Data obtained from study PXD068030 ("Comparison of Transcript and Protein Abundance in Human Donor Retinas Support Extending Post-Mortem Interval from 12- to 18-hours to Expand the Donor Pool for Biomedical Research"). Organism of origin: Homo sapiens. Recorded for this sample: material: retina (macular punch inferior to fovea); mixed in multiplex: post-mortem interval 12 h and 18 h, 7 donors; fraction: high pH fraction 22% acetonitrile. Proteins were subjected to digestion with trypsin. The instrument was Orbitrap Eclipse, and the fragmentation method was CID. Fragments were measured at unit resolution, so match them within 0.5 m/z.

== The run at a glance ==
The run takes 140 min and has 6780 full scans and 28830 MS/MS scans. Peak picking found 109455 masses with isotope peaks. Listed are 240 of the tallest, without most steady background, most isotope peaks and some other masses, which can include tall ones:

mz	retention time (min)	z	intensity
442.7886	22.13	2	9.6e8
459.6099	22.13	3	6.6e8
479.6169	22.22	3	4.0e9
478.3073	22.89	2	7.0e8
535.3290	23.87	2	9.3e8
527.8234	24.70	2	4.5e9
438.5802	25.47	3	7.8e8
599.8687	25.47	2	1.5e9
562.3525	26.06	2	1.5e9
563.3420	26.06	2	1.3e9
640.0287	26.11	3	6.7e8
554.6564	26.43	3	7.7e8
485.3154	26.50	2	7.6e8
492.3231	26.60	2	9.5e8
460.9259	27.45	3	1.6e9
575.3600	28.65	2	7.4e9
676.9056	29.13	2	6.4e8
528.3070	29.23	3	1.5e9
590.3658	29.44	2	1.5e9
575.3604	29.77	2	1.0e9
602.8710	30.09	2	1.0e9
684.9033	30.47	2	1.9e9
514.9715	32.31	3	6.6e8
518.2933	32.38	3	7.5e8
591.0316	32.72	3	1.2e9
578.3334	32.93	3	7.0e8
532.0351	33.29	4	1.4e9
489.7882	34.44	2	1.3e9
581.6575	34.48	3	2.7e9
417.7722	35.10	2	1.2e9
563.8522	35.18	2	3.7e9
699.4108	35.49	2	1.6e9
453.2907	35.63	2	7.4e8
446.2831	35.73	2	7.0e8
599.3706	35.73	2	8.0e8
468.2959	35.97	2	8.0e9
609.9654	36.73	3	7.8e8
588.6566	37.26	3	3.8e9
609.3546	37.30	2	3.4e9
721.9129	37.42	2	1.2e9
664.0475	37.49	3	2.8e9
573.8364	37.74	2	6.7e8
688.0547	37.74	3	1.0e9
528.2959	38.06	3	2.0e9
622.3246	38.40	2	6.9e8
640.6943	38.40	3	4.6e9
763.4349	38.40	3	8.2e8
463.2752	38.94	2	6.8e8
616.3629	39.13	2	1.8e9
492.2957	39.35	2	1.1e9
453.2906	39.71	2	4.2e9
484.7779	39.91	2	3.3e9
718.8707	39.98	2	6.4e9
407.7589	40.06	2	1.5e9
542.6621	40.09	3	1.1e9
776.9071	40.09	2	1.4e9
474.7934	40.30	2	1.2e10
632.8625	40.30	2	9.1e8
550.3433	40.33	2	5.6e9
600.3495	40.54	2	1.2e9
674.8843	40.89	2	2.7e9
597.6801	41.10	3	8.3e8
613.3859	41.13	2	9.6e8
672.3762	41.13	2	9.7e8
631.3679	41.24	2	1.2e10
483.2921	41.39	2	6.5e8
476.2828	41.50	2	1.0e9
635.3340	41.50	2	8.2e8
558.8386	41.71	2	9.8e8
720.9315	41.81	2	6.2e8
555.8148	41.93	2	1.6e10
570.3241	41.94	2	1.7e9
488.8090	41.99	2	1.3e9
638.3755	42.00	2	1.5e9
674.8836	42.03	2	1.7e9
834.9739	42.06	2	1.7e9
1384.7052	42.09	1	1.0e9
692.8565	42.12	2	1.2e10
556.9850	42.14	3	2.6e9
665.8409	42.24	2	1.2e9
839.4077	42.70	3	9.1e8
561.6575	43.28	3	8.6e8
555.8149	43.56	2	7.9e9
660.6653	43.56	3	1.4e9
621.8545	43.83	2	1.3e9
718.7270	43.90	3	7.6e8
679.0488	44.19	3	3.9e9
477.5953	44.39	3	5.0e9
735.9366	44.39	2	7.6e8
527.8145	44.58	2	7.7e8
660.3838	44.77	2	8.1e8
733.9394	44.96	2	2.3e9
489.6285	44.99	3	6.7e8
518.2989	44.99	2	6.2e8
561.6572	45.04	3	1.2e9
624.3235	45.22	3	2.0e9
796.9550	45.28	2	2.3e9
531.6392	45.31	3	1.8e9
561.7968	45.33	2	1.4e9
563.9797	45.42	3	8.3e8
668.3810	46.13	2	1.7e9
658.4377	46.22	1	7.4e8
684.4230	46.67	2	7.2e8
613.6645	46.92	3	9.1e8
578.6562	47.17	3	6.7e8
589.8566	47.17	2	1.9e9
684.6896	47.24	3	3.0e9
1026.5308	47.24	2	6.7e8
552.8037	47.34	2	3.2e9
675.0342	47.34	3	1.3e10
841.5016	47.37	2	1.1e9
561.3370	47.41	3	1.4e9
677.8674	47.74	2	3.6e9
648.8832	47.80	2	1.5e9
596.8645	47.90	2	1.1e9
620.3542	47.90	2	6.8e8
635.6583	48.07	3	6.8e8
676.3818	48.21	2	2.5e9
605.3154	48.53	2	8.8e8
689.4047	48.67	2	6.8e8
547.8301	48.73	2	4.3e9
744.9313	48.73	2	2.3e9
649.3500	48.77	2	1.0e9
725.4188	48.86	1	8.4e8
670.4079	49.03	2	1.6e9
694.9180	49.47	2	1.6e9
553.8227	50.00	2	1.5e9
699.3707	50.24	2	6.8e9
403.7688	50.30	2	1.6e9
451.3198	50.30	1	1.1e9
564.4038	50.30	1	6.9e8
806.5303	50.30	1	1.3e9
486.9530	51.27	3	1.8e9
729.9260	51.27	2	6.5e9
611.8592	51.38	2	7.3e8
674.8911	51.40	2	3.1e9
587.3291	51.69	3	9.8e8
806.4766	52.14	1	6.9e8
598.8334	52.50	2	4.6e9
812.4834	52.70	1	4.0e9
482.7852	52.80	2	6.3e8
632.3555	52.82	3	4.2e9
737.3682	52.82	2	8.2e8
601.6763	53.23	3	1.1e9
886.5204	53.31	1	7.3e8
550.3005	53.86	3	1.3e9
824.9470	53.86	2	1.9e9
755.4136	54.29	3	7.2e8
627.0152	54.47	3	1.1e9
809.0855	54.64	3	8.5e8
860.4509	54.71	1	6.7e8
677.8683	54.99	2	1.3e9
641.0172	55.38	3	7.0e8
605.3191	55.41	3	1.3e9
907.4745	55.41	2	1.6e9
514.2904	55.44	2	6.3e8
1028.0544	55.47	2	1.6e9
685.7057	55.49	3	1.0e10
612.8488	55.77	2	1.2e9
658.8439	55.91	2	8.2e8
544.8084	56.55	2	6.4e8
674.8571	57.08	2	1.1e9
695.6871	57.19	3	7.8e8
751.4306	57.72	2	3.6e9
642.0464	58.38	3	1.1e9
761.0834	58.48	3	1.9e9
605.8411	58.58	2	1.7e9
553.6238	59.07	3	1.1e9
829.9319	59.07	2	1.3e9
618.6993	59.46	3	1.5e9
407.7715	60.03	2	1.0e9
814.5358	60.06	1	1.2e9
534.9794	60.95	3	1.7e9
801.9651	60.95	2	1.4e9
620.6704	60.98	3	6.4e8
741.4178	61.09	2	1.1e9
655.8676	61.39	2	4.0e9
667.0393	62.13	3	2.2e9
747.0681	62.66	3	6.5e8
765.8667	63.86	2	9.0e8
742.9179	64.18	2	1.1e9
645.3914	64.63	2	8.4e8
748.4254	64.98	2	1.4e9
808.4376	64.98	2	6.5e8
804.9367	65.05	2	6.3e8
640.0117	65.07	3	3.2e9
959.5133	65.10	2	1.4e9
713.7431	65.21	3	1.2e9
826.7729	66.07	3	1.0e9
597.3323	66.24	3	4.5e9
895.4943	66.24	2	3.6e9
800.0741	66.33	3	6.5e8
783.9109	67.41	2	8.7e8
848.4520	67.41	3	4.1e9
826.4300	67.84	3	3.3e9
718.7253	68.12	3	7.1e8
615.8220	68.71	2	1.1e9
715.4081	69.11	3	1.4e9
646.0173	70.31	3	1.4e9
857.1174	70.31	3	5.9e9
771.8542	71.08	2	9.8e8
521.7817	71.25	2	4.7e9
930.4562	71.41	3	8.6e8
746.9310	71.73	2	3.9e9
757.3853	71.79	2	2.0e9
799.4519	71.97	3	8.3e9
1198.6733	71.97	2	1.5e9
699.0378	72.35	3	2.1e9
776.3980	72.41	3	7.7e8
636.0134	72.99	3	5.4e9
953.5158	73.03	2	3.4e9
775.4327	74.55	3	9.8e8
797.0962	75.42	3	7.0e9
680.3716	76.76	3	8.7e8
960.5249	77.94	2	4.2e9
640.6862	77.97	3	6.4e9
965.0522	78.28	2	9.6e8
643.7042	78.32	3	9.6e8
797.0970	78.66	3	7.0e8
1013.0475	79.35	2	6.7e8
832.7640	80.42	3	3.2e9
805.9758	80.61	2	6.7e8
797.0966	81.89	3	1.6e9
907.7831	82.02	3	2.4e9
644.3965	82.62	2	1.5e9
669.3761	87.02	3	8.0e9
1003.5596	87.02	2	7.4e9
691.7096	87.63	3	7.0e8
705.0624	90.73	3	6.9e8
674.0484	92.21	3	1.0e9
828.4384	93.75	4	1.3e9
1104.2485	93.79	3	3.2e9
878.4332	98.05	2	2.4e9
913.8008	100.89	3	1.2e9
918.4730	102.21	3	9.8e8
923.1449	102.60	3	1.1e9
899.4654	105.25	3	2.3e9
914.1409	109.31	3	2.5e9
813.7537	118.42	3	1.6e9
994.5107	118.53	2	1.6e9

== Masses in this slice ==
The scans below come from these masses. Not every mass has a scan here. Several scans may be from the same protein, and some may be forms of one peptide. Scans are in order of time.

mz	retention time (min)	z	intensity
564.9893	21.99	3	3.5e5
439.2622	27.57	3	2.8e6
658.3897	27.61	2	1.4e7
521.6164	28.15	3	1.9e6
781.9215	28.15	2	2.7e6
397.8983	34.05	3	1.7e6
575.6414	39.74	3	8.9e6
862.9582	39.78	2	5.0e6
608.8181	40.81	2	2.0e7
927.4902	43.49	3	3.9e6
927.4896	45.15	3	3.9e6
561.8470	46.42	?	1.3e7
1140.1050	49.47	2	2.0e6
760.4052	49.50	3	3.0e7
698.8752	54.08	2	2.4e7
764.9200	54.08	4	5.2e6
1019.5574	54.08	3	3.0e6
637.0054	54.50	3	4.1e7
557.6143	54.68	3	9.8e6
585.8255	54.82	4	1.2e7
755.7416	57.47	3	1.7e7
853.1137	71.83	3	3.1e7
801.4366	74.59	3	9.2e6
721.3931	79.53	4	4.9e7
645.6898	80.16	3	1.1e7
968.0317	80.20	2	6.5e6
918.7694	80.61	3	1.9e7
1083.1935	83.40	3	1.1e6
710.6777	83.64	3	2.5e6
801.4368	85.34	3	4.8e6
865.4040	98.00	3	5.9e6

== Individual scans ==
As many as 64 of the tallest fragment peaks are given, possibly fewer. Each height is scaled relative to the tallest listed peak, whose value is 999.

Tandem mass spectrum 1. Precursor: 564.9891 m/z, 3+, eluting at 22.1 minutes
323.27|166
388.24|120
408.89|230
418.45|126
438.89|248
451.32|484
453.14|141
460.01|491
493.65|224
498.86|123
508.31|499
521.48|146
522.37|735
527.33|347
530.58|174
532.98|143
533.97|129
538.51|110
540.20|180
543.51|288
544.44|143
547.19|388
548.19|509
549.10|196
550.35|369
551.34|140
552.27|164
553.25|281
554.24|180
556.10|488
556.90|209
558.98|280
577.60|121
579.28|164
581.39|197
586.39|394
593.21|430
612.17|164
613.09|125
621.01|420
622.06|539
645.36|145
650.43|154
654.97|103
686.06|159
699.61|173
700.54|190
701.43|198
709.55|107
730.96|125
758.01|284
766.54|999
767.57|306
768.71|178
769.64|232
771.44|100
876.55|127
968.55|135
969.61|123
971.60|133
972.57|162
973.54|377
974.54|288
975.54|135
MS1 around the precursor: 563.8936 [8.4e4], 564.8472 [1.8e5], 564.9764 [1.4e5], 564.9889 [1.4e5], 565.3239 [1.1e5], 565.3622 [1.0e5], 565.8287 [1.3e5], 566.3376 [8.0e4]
Fragment assignments:
m/z 522.37: y2
m/z 622.06: b9++
m/z 451.32: y1
m/z 586.39: b8++
m/z 650.43: y3
m/z 418.45: y5++
m/z 771.44: b4
Leading candidate: (+304.21)-HTEVSGQQAK(+304.21) [98%]
Protein: Tripartite motif-containing protein 46 (TRIM46, Q7Z4K8)

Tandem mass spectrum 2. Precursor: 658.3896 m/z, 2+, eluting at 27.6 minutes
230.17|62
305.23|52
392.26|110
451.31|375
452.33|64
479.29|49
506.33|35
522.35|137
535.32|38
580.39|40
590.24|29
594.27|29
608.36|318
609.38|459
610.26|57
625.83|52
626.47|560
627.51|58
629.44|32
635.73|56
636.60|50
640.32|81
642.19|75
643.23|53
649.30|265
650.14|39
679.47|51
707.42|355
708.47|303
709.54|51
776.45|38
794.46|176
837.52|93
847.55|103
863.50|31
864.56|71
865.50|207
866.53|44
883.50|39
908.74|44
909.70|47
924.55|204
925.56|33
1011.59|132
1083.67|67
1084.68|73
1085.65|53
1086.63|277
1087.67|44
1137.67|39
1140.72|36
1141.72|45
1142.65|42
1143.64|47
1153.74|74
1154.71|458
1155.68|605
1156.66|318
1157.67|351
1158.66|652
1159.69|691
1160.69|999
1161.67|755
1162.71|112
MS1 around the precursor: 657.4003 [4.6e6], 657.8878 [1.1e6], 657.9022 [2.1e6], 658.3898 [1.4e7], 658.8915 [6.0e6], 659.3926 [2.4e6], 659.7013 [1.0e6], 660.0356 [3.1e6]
Fragment assignments:
m/z 609.38: y3
m/z 451.31: y1 or a2
m/z 707.42: b4
m/z 608.36: b3
m/z 708.47: y4
m/z 649.30: prec-H2O++
m/z 865.50: b6
m/z 924.55: y6
m/z 794.46: b5
m/z 522.35: y2
m/z 392.26: b1
m/z 847.55: b6-H2O
m/z 837.52: y5
m/z 610.26: y3 isotope
m/z 709.54: y4 isotope
m/z 679.47: a4
m/z 479.29: b2
m/z 866.53: b6 isotope
m/z 580.39: a3
m/z 776.45: b5-H2O
m/z 925.56: y6 isotope
m/z 590.24: b3-H2O
Leading candidate: (+304.21)-SSEVSAK(+304.21) [99%]
Protein: Tripeptidyl-peptidase 2 (TPP2, P29144)

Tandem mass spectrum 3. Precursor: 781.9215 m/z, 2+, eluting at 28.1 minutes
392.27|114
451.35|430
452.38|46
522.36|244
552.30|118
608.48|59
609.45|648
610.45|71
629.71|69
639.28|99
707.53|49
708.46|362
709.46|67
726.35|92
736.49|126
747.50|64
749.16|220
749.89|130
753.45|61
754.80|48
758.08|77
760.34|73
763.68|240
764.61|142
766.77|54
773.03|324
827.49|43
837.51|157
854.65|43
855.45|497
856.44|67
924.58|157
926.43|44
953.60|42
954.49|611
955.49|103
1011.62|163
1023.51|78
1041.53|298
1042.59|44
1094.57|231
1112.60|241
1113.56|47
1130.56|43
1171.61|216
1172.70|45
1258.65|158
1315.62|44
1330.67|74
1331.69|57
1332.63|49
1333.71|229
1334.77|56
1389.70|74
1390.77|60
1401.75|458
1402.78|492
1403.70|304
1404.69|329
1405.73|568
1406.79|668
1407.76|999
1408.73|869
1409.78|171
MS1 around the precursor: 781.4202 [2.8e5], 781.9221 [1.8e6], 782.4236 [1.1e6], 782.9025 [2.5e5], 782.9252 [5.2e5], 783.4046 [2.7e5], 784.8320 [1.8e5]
Relative to scan 2, the neutral mass is about 247.06 Da heavier. Shared peaks include that scan's b1, y2, y3, y4, y5 and y6. Moved by the same mass: scan 2's b2 to 726.35 (b4 here), b3 to 855.45 (b5 here), b4 to 954.49 (b6 here), b5 to 1041.53 (b7 here), b6 to 1112.60 (b8 here).
Fragment assignments:
m/z 609.45: y3
m/z 954.49: b6
m/z 855.45: b5
m/z 451.35: y1
m/z 708.46: y4
m/z 773.03: prec-H2O++
m/z 1041.53: b7
m/z 522.36: y2
m/z 1112.60: b8
m/z 1094.57: b8-H2O
m/z 1171.61: y8
m/z 1011.62: y7
m/z 924.58: y6
m/z 837.51: y5
m/z 552.30: b2
m/z 392.27: b1
m/z 955.49: b6 isotope
m/z 639.28: b3
m/z 726.35: b4
m/z 1023.51: b7-H2O
m/z 610.45: y3 isotope
m/z 709.46: y4 isotope
m/z 856.44: b5 isotope
m/z 1113.56: b8 isotope
m/z 452.38: y1 isotope
m/z 1172.70: y8 isotope
m/z 926.43: a6
m/z 1042.59: b7 isotope
m/z 827.49: a5
Leading candidate: (+304.21)-SC(+57.02)SSEVSAK(+304.21) [99%]
Protein: Tripeptidyl-peptidase 2 (TPP2, P29144)

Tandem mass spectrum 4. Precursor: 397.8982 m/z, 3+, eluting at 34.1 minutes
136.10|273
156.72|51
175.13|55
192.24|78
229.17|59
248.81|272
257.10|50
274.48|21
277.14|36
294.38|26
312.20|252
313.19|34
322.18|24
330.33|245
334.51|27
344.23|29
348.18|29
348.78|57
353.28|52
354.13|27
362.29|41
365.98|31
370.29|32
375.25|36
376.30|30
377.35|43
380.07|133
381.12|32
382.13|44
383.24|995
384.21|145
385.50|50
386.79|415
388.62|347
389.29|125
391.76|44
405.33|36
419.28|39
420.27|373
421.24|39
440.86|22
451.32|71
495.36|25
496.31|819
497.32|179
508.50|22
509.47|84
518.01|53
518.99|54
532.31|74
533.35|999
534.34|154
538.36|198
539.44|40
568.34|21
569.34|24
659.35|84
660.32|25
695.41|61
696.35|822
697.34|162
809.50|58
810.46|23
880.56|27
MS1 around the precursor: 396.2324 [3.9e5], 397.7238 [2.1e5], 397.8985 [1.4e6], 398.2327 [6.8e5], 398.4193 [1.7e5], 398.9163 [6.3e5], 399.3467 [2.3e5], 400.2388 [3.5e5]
Fragment assignments:
m/z 533.35: b2
m/z 383.24: y3
m/z 696.35: b3
m/z 496.31: y4
m/z 386.79: y6++
m/z 420.27: b1
m/z 136.10: Y immonium
m/z 248.81: y4++
m/z 312.20: y2
m/z 330.33: y5++
m/z 497.32: y4 isotope
m/z 697.34: b3 isotope
m/z 534.34: b2 isotope
m/z 384.21: y3 isotope
m/z 659.35: y5
m/z 509.47: b6++
m/z 809.50: b4
m/z 175.13: y1
m/z 421.24: b1 isotope
m/z 405.33: b4++
m/z 880.56: b5
m/z 660.32: y5 isotope
m/z 810.46: b4 isotope
m/z 440.86: b5++
Leading candidate: (+304.21)-DIYLAHR [99%]
Protein: Sphingomyelin phosphodiesterase 2 (SMPD2, O60906)

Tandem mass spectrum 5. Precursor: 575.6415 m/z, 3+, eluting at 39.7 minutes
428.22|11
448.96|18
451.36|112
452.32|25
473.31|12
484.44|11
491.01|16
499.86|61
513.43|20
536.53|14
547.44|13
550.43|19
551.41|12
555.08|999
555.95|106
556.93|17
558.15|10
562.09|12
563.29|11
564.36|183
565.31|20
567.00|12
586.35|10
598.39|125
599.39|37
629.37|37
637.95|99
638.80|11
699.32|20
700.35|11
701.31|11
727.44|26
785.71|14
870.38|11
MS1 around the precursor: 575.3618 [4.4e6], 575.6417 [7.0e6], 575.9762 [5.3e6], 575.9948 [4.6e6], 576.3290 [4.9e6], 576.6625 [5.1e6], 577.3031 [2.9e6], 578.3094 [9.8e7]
Fragment assignments:
m/z 555.08: b8-H2O++
m/z 564.36: b8++
m/z 598.39: y2
m/z 451.36: y1
m/z 637.95: b9++
m/z 499.86: b7++
m/z 599.39: y2 isotope
m/z 727.44: y3
m/z 452.32: y1 isotope
Leading candidate: (+304.21)-GSSYGNQEFK(+304.21) [90%]
Protein: 1-acyl-sn-glycerol-3-phosphate acyltransferase gamma (AGPAT3, Q9NRZ7)

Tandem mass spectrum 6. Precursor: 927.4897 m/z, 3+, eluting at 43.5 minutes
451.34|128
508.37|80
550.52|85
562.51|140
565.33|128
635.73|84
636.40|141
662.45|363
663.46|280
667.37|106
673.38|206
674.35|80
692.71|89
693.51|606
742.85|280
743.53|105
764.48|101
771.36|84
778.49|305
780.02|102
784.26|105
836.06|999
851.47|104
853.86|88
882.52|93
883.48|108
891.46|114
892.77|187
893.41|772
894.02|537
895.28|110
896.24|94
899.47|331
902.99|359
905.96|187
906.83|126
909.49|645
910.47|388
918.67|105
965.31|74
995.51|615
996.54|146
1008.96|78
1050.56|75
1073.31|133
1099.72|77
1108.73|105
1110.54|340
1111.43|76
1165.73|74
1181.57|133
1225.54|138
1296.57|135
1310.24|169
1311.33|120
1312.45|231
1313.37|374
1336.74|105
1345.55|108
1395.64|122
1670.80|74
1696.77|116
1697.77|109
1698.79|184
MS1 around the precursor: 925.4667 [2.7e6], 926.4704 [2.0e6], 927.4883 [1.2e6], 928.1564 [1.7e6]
Fragment assignments:
m/z 836.06: b9++
m/z 893.41: b10++
m/z 995.51: y7
m/z 693.51: b6++
m/z 894.02: y14++
m/z 1110.54: y8
m/z 778.49: b8++
m/z 742.85: b7++
m/z 996.54: y7 isotope
m/z 636.40: y3
m/z 562.51: b4++
m/z 1225.54: y9
m/z 1296.57: y10
m/z 1073.31: b14++
m/z 565.33: y2
m/z 451.34: y1
m/z 1395.64: y11
m/z 1108.73: b15++
m/z 851.47: y5
m/z 764.48: y4
m/z 1008.96: b13++
m/z 1099.72: b15-H2O++
m/z 1111.43: y8 isotope
m/z 1670.80: b9
m/z 965.31: b12++
m/z 1165.73: b16++
Leading candidate: (+304.21)-K(+304.21)QEEFDVAN(+0.98)N(+0.98)GSSQANK(+304.21) [99%]
Protein: Tripeptidyl-peptidase 2 (TPP2, P29144)

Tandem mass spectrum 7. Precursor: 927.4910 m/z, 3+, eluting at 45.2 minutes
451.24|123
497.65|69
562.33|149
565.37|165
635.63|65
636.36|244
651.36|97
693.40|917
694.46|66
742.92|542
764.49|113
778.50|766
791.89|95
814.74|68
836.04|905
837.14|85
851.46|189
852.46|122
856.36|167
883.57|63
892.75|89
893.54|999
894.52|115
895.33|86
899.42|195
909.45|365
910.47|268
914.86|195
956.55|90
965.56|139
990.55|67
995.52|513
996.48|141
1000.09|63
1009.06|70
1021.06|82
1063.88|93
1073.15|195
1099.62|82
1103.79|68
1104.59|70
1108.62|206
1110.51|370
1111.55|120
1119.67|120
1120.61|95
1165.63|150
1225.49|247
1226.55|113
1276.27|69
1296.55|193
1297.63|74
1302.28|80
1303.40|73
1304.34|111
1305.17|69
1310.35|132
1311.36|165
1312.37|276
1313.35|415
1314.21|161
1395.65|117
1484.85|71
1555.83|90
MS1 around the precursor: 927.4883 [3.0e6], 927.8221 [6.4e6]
The same precursor as scan 6, but 2 min later. Shared peaks include that scan's y3, y4, y5, y7, y8, y9, y10 and y11.
Fragment assignments:
m/z 893.54: b10++
m/z 693.40: b6++
m/z 836.04: b9++
m/z 778.50: b8++
m/z 742.92: b7++
m/z 995.52: y7
m/z 1110.51: y8
m/z 1225.49: y9
m/z 636.36: y3
m/z 1108.62: b15++
m/z 1073.15: b14++
m/z 1296.55: y10
m/z 851.46: y5
m/z 565.37: y2
m/z 1165.63: b16++
m/z 562.33: b4++
m/z 996.48: y7 isotope
m/z 965.56: b12++
m/z 451.24: y1
m/z 852.46: y5 isotope
m/z 1111.55: y8 isotope
m/z 1395.65: y11
m/z 764.49: y4
m/z 1226.55: y9 isotope
m/z 1555.83: b8
m/z 956.55: b12-H2O++
m/z 1099.62: b15-H2O++
m/z 1297.63: y10 isotope
m/z 1484.85: b7
m/z 1009.06: b13++
m/z 1000.09: b13-H2O++
Leading candidate: (+304.21)-K(+304.21)QEEFDVAN(+0.98)N(+0.98)GSSQANK(+304.21) [98%]
Protein: Tripeptidyl-peptidase 2 (TPP2, P29144)

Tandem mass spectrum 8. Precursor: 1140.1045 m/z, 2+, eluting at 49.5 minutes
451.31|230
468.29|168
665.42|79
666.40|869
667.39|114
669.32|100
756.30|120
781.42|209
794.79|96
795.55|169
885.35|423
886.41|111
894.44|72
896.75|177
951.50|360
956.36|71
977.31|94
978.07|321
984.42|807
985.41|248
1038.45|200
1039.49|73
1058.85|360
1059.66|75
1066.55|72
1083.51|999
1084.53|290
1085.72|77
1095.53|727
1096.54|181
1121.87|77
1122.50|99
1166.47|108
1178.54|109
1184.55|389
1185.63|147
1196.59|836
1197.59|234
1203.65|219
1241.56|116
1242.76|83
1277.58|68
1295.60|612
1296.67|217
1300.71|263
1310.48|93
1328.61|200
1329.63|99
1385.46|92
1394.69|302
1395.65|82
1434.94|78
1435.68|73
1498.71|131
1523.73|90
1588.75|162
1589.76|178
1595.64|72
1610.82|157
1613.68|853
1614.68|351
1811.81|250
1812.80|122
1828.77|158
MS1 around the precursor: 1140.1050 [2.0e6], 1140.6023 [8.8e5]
Fragment assignments:
m/z 1083.51: b7
m/z 666.40: y3
m/z 1613.68: b13
m/z 1196.59: y9
m/z 984.42: b6
m/z 1095.53: y8
m/z 1295.60: y10
m/z 885.35: b5
m/z 1184.55: b8
m/z 951.50: y6
m/z 1614.68: b13 isotope
m/z 1394.69: y11
m/z 1084.53: b7 isotope
m/z 1811.81: y15 or b15-NH3
m/z 985.41: b6 isotope
m/z 1197.59: y9 isotope
m/z 451.31: y1
m/z 1296.67: y10 isotope
m/z 781.42: y4
m/z 1038.45: y7
m/z 1328.61: b10
m/z 1096.54: y8 isotope
m/z 468.29: b1
m/z 1828.77: b15
m/z 1610.82: y13
m/z 1185.63: b8 isotope
m/z 1498.71: b12
m/z 756.30: b4
m/z 1241.56: b9
m/z 667.39: y3 isotope
m/z 886.41: b5 isotope
m/z 1178.54: y9-H2O
m/z 1166.47: b8-H2O
m/z 669.32: b3
m/z 1329.63: b10 isotope
m/z 1523.73: y12
m/z 1395.65: y11 isotope
m/z 1039.49: y7 isotope
m/z 1595.64: b13-H2O
m/z 894.44: y5
m/z 1066.55: b7-NH3
m/z 956.36: a6
m/z 1277.58: y10-H2O
Leading candidate: (+304.21)-YSNSEVVTGSGLDSQK(+304.21) [99%]
Protein: Cytoplasmic FMR1-interacting protein 2 (CYFIP2, Q96F07)

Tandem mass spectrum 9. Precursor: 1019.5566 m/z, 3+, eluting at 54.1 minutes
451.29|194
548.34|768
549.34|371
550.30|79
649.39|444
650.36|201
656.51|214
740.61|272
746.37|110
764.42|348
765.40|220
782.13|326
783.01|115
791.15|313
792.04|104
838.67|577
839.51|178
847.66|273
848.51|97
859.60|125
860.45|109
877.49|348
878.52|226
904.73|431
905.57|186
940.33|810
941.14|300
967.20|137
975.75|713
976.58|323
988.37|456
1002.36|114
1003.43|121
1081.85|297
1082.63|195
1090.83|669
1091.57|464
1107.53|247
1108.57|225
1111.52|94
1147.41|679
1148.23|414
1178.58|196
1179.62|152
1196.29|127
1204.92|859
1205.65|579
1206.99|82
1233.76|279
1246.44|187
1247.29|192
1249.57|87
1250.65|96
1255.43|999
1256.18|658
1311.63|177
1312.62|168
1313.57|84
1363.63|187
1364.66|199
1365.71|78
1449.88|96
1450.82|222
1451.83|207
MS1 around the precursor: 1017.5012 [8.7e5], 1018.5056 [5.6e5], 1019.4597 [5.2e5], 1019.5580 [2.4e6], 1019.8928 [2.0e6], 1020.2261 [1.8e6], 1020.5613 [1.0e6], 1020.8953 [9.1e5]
Fragment assignments:
m/z 1255.43: b18++
m/z 1204.92: b17++
m/z 940.33: b12++
m/z 548.34: y2
m/z 975.75: b13++
m/z 1147.41: b16++
m/z 1090.83: b15++
m/z 838.67: b10-H2O++
m/z 649.39: y3
m/z 904.73: b11++
m/z 764.42: y4
m/z 877.49: y5
m/z 791.15: b9++
m/z 847.66: b10++
m/z 740.61: b8++
m/z 1107.53: y7
m/z 878.52: y5 isotope
m/z 765.40: y4 isotope
m/z 656.51: b6++
m/z 650.36: y3 isotope
m/z 1364.66: y10 isotope
m/z 1178.58: y8
m/z 451.29: y1
m/z 1363.63: y10
m/z 1311.63: b6
m/z 1312.62: b6 isotope
m/z 746.37: y4-H2O
m/z 1249.57: y9
Leading candidate: (+304.21)-EDK(+304.21)ESNPATINAATELDTPK(+304.21) [99%]
Protein: Tenascin (TNC, P24821)

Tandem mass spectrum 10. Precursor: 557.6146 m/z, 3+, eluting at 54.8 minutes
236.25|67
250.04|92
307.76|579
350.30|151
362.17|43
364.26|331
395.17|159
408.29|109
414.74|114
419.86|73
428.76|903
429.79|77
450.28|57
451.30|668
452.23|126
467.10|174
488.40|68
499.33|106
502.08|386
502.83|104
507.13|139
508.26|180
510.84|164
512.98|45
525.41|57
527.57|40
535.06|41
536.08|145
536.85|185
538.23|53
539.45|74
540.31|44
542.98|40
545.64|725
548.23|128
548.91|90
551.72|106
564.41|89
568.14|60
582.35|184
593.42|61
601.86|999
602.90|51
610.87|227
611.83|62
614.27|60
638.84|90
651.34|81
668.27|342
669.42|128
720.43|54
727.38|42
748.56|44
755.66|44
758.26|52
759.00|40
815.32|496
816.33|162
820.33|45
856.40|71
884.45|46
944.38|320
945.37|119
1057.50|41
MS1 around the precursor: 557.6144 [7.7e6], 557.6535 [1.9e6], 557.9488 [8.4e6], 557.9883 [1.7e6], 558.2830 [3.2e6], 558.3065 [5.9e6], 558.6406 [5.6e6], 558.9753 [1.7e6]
Fragment assignments:
m/z 428.76: b5++
m/z 307.76: b3++
m/z 815.32: y6
m/z 502.08: b6++
m/z 668.27: y5
m/z 364.26: b4++
m/z 944.38: y7
m/z 582.35: b7++
m/z 508.26: y4
m/z 816.33: y6 isotope
m/z 395.17: y3
m/z 669.42: y5 isotope
m/z 945.37: y7 isotope
m/z 408.29: y6++
m/z 551.72: prec-H2O+++
m/z 499.33: b2
m/z 250.04: b2++
m/z 638.84: b8++
m/z 856.40: b5
m/z 614.27: b3
m/z 720.43: b9++
m/z 362.17: b1
m/z 727.38: b4
m/z 1057.50: y8
Leading candidate: (+304.21)-GHDLEFC(+57.02)LYGR [99%]
Protein: Sortilin (SORT1, Q99523)

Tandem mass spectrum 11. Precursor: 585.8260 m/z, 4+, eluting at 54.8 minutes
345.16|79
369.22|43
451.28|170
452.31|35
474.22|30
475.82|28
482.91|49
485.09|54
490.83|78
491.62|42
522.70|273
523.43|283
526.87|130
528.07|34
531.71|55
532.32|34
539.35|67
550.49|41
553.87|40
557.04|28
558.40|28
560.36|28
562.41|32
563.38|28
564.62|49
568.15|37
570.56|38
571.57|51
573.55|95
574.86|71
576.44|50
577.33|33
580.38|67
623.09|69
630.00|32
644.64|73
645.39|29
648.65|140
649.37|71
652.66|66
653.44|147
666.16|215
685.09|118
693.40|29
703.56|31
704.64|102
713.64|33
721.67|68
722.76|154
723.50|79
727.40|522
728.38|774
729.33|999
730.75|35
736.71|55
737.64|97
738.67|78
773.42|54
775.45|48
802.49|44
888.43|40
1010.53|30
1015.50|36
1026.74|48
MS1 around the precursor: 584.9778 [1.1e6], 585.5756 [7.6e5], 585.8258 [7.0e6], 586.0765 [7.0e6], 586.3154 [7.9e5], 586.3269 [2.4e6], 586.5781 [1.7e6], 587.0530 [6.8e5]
Fragment assignments:
m/z 727.40: b6++
m/z 522.70: y9++
m/z 666.16: b11+++
m/z 526.87: b3++
m/z 685.09: b12+++
m/z 737.64: b1
m/z 573.55: y5
m/z 773.42: y7
m/z 802.49: y13++
m/z 888.43: y8
m/z 474.22: y4
Leading candidate: (+304.21)-K(+304.21)WEEDRDTVVEGLR [99%]
Protein: 1-acyl-sn-glycerol-3-phosphate acyltransferase gamma (AGPAT3, Q9NRZ7)

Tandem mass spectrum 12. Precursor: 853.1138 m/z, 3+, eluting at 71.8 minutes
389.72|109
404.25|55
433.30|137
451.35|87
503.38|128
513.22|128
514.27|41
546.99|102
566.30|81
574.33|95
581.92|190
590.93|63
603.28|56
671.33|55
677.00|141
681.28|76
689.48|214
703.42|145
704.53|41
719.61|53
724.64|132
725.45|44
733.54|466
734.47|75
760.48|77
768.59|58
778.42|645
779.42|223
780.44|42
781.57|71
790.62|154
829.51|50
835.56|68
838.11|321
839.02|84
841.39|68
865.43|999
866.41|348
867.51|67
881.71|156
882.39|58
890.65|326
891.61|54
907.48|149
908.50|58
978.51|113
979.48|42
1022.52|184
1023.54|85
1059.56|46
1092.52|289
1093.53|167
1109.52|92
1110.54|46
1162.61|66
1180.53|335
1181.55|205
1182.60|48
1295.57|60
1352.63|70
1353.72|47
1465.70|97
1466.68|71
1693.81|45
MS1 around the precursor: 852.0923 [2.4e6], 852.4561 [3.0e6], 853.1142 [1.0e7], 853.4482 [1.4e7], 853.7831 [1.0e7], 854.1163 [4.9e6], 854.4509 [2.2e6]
Fragment assignments:
m/z 865.43: y5
m/z 778.42: y4
m/z 733.54: b12++
m/z 866.41: y5 isotope
m/z 1180.53: b9
m/z 890.65: b15++
m/z 838.11: b14-H2O++
m/z 1092.52: y7
m/z 779.42: y4 isotope
m/z 689.48: y10++
m/z 1181.55: b9 isotope
m/z 581.92: b9-H2O++
m/z 1022.52: b7
m/z 1093.53: y7 isotope
m/z 881.71: b15-H2O++
m/z 790.62: b13++
m/z 907.48: b6
m/z 703.42: b4
m/z 677.00: b11++
m/z 433.30: y1-H2O or y5++
m/z 724.64: b12-H2O++ or y11++
m/z 503.38: b2
m/z 978.51: y6
m/z 389.72: y4++
m/z 546.99: y7++
m/z 1465.70: b12
m/z 574.33: b3
m/z 1109.52: b8
m/z 451.35: y1
m/z 1023.54: b7 isotope
m/z 566.30: y2
m/z 760.48: b5
m/z 681.28: y3
m/z 1466.68: b12 isotope
m/z 781.57: b13-H2O++
m/z 1352.63: b11
m/z 1162.61: b9-H2O
m/z 590.93: b9++
m/z 1295.57: b10
m/z 768.59: y12++
m/z 908.50: b6 isotope
m/z 603.28: y8++
m/z 404.25: b1
m/z 1353.72: b11 isotope
m/z 1110.54: b8 isotope
m/z 979.48: y6 isotope
m/z 704.53: b4 isotope
Leading candidate: (+304.21)-VVAEGFDSAN(+0.98)GINISPDDK(+304.21) [95%]
Protein: Serum paraoxonase/arylesterase 2 (PON2, Q15165)

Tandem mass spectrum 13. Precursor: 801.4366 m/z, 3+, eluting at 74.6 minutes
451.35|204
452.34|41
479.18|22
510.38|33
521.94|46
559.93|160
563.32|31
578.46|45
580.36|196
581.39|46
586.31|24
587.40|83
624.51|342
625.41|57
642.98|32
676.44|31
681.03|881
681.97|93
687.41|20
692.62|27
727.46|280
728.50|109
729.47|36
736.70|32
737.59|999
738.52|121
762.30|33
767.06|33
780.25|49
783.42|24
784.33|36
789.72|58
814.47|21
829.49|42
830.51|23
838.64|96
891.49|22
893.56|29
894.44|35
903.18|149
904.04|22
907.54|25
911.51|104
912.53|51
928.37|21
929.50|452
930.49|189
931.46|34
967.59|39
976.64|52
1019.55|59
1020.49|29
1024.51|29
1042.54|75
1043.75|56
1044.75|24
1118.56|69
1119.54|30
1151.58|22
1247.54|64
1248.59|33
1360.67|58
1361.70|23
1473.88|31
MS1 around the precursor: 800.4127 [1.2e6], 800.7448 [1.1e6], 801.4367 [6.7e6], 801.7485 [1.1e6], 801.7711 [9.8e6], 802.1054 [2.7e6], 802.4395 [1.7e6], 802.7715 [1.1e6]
Fragment assignments:
m/z 737.59: b10++
m/z 681.03: b9++
m/z 929.50: y5
m/z 624.51: b8++
m/z 727.46: y3
m/z 451.35: y1
m/z 580.36: y2
m/z 930.49: y5 isotope
m/z 559.93: b7++
m/z 903.18: b13-H2O++
m/z 728.50: y3 isotope
m/z 911.51: y5-H2O or y13-H2O++
m/z 838.64: b12++
m/z 1042.54: y6
m/z 1118.56: b7
m/z 1019.55: b6
m/z 1360.67: b9
m/z 581.39: y2 isotope
m/z 578.46: y7++
m/z 829.49: b12-H2O++
m/z 452.34: y1 isotope
m/z 642.98: y8++
m/z 676.44: b3
m/z 1473.88: b10
m/z 1119.54: b7 isotope
m/z 1020.49: b6 isotope
m/z 692.62: y9++
m/z 1361.70: b9 isotope
m/z 891.49: b5
m/z 814.47: y4
Leading candidate: (+304.21)-EELQSQVELLN(+0.98)SFEK(+304.21) [99%]
Protein: Tripeptidyl-peptidase 2 (TPP2, P29144)

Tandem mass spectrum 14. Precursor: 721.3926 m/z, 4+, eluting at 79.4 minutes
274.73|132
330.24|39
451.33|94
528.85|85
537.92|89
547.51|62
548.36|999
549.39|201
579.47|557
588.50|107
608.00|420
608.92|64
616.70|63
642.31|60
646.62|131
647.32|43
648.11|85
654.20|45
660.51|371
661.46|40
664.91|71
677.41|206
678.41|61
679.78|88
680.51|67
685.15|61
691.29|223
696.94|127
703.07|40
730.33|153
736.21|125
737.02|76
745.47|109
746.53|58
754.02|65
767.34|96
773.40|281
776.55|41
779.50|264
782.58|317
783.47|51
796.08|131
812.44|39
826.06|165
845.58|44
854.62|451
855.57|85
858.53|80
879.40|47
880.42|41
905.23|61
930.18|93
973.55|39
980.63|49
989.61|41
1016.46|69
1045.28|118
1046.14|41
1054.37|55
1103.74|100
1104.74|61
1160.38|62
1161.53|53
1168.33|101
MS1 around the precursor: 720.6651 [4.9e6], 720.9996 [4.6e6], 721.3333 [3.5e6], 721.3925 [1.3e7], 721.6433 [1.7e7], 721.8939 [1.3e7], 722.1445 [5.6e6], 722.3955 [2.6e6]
Fragment assignments:
m/z 548.36: y2
m/z 854.62: y14++
m/z 660.51: b10++ or y3-NH3
m/z 782.58: y12++
m/z 773.40: y12-H2O++
m/z 677.41: y3
m/z 549.39: y2 isotope
m/z 826.06: y13++
m/z 274.73: y2++
m/z 796.08: b13++
m/z 1045.28: b18-H2O++
m/z 745.47: b4
m/z 588.50: b8++
m/z 1168.33: b20++
m/z 1103.74: b19++
m/z 451.33: y1
m/z 930.18: b16-H2O++
m/z 537.92: b7++
m/z 679.78: b11-H2O++
m/z 858.53: b5
m/z 754.02: y11++
m/z 678.41: y3 isotope
m/z 980.63: b17-H2O++
m/z 776.55: y4
m/z 973.55: b6
Leading candidate: (+304.21)-IVDIIDTTGSGDVNTATEVEPK(+304.21) [99%]
Protein: Tripeptidyl-peptidase 2 (TPP2, P29144)

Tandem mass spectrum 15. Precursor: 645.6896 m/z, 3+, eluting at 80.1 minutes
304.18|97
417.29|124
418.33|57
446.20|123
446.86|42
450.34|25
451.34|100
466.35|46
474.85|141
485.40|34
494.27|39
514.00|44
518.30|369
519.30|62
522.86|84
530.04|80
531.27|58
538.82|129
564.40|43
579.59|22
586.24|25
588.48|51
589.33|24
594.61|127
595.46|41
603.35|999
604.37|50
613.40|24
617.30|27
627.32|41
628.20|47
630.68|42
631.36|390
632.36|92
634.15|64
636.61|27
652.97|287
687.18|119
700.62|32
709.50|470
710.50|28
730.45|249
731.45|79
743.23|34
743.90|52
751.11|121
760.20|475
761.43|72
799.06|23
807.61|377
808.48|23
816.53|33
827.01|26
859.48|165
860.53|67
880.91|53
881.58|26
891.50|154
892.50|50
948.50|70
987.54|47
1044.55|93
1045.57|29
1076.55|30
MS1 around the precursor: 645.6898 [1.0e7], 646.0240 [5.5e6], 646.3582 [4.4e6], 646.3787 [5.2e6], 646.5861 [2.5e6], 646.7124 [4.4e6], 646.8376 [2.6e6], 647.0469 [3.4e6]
Fragment assignments:
m/z 603.35: b8++
m/z 760.20: b11++
m/z 709.50: b10++
m/z 631.36: y5
m/z 807.61: b12-H2O++
m/z 518.30: y4
m/z 652.97: b9++
m/z 730.45: y6
m/z 859.48: y7
m/z 891.50: b5
m/z 474.85: b6++
m/z 538.82: b7++
m/z 417.29: y3
m/z 446.20: b5++
m/z 751.11: b11-H2O++ or y13-NH3++
m/z 304.18: y2
m/z 1044.55: y9
m/z 632.36: y5 isotope
m/z 522.86: y9++
m/z 731.45: y6 isotope
m/z 948.50: b6
m/z 860.53: y7 isotope
m/z 519.30: y4 isotope
m/z 588.48: y10++
m/z 892.50: b5 isotope
m/z 987.54: y8
m/z 494.27: y8++
m/z 816.53: b12++
m/z 1076.55: b7
m/z 1045.57: y9 isotope
m/z 613.40: y5-H2O
Leading candidate: (+304.21)-IIDNMGQEVITLER [99%]
Protein: Phospholipid scramblase 1 (PLSCR1, O15162)

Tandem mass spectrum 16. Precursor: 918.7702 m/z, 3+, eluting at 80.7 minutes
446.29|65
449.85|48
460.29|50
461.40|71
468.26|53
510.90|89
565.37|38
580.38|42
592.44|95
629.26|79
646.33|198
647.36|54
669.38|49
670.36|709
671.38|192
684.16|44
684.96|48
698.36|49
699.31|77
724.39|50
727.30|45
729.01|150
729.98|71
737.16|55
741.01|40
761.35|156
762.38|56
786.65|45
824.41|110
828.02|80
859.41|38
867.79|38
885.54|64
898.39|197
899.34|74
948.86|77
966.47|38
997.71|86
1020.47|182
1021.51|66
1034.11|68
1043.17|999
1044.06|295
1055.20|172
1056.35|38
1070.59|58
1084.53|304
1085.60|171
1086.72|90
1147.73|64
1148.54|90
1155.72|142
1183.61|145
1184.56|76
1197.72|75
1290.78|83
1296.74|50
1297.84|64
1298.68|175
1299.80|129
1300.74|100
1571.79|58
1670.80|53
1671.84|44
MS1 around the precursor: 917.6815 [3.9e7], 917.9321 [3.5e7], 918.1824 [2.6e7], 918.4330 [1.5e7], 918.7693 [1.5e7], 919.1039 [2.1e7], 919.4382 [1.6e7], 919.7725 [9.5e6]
Fragment assignments:
m/z 1043.17: y17++
m/z 670.36: b3
m/z 1084.53: y8
m/z 646.33: y5
m/z 898.39: y7
m/z 671.38: b3 isotope
m/z 1020.47: b7
m/z 1298.68: b9
m/z 1055.20: b15++
m/z 1085.60: y8 isotope
m/z 761.35: y6
m/z 729.01: y11++
m/z 1183.61: y9 or b8
m/z 1299.80: b9 isotope
m/z 824.41: b5
m/z 592.44: y9++ or b8++
m/z 510.90: b7++
m/z 997.71: b14++
m/z 1290.78: b19++
m/z 629.26: y5-NH3
m/z 1197.72: b18++
m/z 899.34: y7 isotope
m/z 1034.11: y17-H2O++
m/z 1021.51: b7 isotope
m/z 762.38: y6 isotope
m/z 647.36: y5 isotope
m/z 1670.80: b12
m/z 468.26: b1
m/z 460.29: y3
m/z 1296.74: y10
m/z 449.85: y7++
m/z 1671.84: b12 isotope
Leading candidate: (+304.21)-YSDPGPVYDC(+57.02)LVWHDGEVWR [99%]
Protein: Tripeptidyl-peptidase 2 (TPP2, P29144)

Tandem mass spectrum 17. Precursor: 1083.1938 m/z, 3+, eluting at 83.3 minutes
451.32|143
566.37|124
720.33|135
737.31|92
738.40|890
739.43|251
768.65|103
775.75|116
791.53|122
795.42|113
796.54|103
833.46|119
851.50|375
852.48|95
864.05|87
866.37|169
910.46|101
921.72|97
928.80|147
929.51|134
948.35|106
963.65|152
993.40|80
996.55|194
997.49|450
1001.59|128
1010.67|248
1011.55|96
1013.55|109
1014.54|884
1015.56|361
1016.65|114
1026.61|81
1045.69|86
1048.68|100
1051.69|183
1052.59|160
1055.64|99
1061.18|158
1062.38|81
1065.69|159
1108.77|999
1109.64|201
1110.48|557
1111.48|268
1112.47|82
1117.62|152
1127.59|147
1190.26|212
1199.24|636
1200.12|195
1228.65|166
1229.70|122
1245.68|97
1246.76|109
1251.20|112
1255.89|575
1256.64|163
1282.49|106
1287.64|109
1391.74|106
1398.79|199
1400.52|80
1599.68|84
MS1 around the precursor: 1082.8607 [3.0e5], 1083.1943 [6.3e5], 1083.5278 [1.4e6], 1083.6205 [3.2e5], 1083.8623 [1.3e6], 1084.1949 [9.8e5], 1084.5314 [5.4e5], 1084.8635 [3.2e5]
Fragment assignments:
m/z 1108.77: b18-H2O++
m/z 738.40: y4
m/z 1014.54: y6
m/z 1199.24: b19++
m/z 1255.89: b20++
m/z 1110.48: b7
m/z 997.49: b6
m/z 851.50: y5
m/z 1015.56: y6 isotope
m/z 1111.48: b7 isotope
m/z 739.43: y4 isotope
m/z 1010.67: b16++
m/z 1190.26: b19-H2O++
m/z 996.55: y6-H2O
m/z 866.37: b5
m/z 1228.65: y8
m/z 1061.18: b17++ or y17-NH3++
m/z 1127.59: y7
m/z 451.32: y1
m/z 720.33: y4-H2O
m/z 1001.59: b16-H2O++
m/z 566.37: y2
m/z 1229.70: y8 isotope
m/z 791.53: b12-H2O++
m/z 833.46: y5-H2O
m/z 795.42: b4
m/z 1246.76: b20-H2O++
m/z 1391.74: y9
m/z 1282.49: b9
m/z 852.48: y5 isotope
m/z 1599.68: b12
Leading candidate: (+304.21)-DC(+57.02)SQAMLN(+0.98)GDTTSGLYTIYLN(+0.98)GDK(+304.21) [90%]
Protein: Tenascin (TNC, P24821)

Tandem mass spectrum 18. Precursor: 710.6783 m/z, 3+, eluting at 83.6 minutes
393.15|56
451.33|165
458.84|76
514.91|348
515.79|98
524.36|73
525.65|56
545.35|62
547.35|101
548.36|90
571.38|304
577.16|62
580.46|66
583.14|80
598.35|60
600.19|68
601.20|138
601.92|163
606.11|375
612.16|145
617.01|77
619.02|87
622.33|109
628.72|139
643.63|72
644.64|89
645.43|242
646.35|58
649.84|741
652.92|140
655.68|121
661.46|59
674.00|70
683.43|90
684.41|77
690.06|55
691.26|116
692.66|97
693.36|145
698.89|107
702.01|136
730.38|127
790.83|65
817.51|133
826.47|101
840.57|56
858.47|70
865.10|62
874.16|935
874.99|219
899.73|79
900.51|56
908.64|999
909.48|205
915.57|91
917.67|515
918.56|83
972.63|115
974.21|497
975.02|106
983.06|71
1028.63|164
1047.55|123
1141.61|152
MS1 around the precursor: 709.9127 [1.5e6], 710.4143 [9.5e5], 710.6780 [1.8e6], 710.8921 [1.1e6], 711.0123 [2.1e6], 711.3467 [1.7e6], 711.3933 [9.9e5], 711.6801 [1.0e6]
Fragment assignments:
m/z 908.64: b14-H2O++
m/z 874.16: b13++
m/z 917.67: b14++
m/z 974.21: b15-H2O++
m/z 652.92: b9++
m/z 817.51: b12++
m/z 1047.55: b7
m/z 622.33: b3
m/z 826.47: y7
m/z 983.06: b15++
m/z 865.10: b13-H2O++
Leading candidate: (+304.21)-MADPQSIQESQNLSMF [60%]
Protein: Cytoplasmic FMR1-interacting protein 2 (CYFIP2, Q96F07) (or a close relative), if the peptide is right

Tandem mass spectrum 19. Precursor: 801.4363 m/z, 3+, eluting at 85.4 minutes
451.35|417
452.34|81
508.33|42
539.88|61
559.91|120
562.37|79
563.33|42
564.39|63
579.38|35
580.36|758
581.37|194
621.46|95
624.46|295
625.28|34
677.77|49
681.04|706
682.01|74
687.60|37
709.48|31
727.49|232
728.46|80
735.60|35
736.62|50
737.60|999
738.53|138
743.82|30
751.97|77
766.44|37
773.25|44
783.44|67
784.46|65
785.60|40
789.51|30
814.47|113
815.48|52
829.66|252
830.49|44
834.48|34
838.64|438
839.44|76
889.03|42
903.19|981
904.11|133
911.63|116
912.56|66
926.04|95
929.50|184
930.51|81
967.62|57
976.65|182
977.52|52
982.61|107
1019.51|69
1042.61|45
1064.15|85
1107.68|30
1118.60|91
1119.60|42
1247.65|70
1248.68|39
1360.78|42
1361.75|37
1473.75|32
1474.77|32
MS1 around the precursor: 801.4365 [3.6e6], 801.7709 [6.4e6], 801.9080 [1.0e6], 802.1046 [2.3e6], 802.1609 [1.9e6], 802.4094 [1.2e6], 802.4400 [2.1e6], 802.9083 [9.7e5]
The same precursor as scan 13, but 11 min later. The peaks in common include scan 13's b10++, b12++, y1, y2, y3, y4, y5 and y6.
Fragment assignments:
m/z 737.60: b10++
m/z 903.19: b13-H2O++
m/z 580.36: y2
m/z 681.04: b9++
m/z 838.64: b12++
m/z 451.35: y1
m/z 624.46: b8++
m/z 829.66: b12-H2O++
m/z 727.49: y3
m/z 581.37: y2 isotope
m/z 929.50: y5
m/z 976.65: b14++
m/z 559.91: b7++
m/z 814.47: y4
m/z 1118.60: b7
m/z 930.51: y5 isotope
m/z 452.34: y1 isotope
m/z 728.46: y3 isotope
m/z 562.37: y2-H2O
m/z 1247.65: b8
m/z 1019.51: b6
m/z 967.62: b14-H2O++
m/z 815.48: y4 isotope
m/z 1042.61: y6
m/z 1360.78: b9
m/z 1119.60: b7 isotope
m/z 1248.68: b8 isotope
m/z 1361.75: b9 isotope
m/z 1473.75: b10
m/z 1474.77: b10 isotope
m/z 709.48: y3-H2O
Leading candidate: (+304.21)-EELQSQVELLN(+0.98)SFEK(+304.21) [95%]
Protein: Tripeptidyl-peptidase 2 (TPP2, P29144)

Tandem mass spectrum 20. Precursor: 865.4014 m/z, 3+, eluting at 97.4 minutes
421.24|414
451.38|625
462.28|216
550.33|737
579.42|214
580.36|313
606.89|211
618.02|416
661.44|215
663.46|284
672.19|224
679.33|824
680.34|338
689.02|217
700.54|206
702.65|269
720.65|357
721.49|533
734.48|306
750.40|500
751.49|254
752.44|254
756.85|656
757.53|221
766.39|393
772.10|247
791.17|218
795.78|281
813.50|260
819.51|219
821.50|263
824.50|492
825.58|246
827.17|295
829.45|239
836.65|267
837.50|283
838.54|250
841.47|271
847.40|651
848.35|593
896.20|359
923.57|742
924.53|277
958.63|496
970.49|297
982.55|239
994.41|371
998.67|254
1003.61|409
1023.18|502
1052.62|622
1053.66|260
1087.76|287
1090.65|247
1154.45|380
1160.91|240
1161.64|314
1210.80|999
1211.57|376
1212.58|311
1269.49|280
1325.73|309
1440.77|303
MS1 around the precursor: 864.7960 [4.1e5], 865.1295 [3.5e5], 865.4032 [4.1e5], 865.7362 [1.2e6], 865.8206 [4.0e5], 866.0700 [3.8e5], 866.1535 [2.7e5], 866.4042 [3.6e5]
Fragment assignments:
m/z 1210.80: b18++
m/z 679.33: y5
m/z 923.57: b6
m/z 550.33: y4
m/z 1052.62: b7
m/z 1023.18: b15++
m/z 750.40: y6
m/z 958.63: b14++
m/z 824.50: b5
m/z 421.24: y3
m/z 1154.45: y9
m/z 994.41: y8
m/z 680.34: y5 isotope
m/z 1325.73: b9
m/z 1440.77: b10
m/z 1087.76: b16++
m/z 663.46: b9++
m/z 1269.49: y10
m/z 924.53: b6 isotope
m/z 836.65: y13++
m/z 1053.66: b7 isotope
m/z 751.49: y6 isotope
m/z 772.10: y12++
m/z 825.58: b5 isotope
m/z 1160.91: b17++
m/z 462.28: b6++
m/z 661.44: y5-H2O
m/z 606.89: b8++
Leading candidate: (+304.21)-LMAGFVEC(+57.02)LDC(+57.02)EDAEEFVR [99%]
Protein: Nuclear pore complex protein Nup205 (NUP205, Q92621)

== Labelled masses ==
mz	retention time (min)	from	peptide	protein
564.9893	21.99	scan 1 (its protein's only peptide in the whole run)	(+304.21)-HTEVSGQQAK(+304.21)	TRIM46 (rests on one peptide)
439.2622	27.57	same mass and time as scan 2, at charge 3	(+304.21)-SSEVSAK(+304.21)	TPP2
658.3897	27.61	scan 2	(+304.21)-SSEVSAK(+304.21)	TPP2
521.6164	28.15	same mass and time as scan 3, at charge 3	(+304.21)-SC(+57.02)SSEVSAK(+304.21)	TPP2
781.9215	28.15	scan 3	(+304.21)-SC(+57.02)SSEVSAK(+304.21)	TPP2
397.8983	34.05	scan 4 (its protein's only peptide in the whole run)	(+304.21)-DIYLAHR	SMPD2 (rests on one peptide)
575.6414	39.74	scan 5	(+304.21)-GSSYGNQEFK(+304.21)	AGPAT3
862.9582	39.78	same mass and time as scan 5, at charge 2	(+304.21)-GSSYGNQEFK(+304.21)	AGPAT3
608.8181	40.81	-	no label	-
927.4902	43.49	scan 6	(+304.21)-K(+304.21)QEEFDVAN(+0.98)N(+0.98)GSSQANK(+304.21)	TPP2
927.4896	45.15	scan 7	(+304.21)-K(+304.21)QEEFDVAN(+0.98)N(+0.98)GSSQANK(+304.21)	TPP2
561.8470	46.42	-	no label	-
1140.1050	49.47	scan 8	(+304.21)-YSNSEVVTGSGLDSQK(+304.21)	CYFIP2
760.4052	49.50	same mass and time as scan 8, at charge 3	(+304.21)-YSNSEVVTGSGLDSQK(+304.21)	CYFIP2
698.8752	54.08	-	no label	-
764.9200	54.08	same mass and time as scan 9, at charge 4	(+304.21)-EDK(+304.21)ESNPATINAATELDTPK(+304.21)	TNC
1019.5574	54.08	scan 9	(+304.21)-EDK(+304.21)ESNPATINAATELDTPK(+304.21)	TNC
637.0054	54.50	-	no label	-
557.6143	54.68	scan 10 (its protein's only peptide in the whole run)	(+304.21)-GHDLEFC(+57.02)LYGR	SORT1 (rests on one peptide)
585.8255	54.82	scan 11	(+304.21)-K(+304.21)WEEDRDTVVEGLR	AGPAT3
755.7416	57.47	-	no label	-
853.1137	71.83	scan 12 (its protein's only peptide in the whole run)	(+304.21)-VVAEGFDSAN(+0.98)GINISPDDK(+304.21)	PON2 (rests on one peptide)
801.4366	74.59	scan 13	(+304.21)-EELQSQVELLN(+0.98)SFEK(+304.21)	TPP2
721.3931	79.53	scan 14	(+304.21)-IVDIIDTTGSGDVNTATEVEPK(+304.21)	TPP2
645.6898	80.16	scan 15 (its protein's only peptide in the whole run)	(+304.21)-IIDNMGQEVITLER	PLSCR1 (rests on one peptide)
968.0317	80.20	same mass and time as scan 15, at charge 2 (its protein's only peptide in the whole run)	(+304.21)-IIDNMGQEVITLER	PLSCR1 (rests on one peptide)
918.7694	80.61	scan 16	(+304.21)-YSDPGPVYDC(+57.02)LVWHDGEVWR	TPP2
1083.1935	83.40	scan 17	(+304.21)-DC(+57.02)SQAMLN(+0.98)GDTTSGLYTIYLN(+0.98)GDK(+304.21)	TNC
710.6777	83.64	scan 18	(+304.21)-MADPQSIQESQNLSMF (uncertain)	CYFIP2 (or a close relative), if the peptide is right
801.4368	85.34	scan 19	(+304.21)-EELQSQVELLN(+0.98)SFEK(+304.21)	TPP2
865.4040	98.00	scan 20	(+304.21)-LMAGFVEC(+57.02)LDC(+57.02)EDAEEFVR	NUP205

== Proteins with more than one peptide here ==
- Scans 2, 3, 6, 7, 13, 14, 16 and 19: 6 peptides of Tripeptidyl-peptidase 2 (TPP2, P29144). These scans cover residues 64-85, 152-168, 172-186, 188-207 and 679-687 of its 1249 residues.
- Scans 5 and 11: 2 peptides of 1-acyl-sn-glycerol-3-phosphate acyltransferase gamma (AGPAT3, Q9NRZ7). These scans cover residues 147-160 and 364-373 of its 376 residues.
- Scans 9 and 17: 2 peptides of Tenascin (TNC, P24821). These scans cover residues 970-989 and 1983-2006 of its 2201 residues.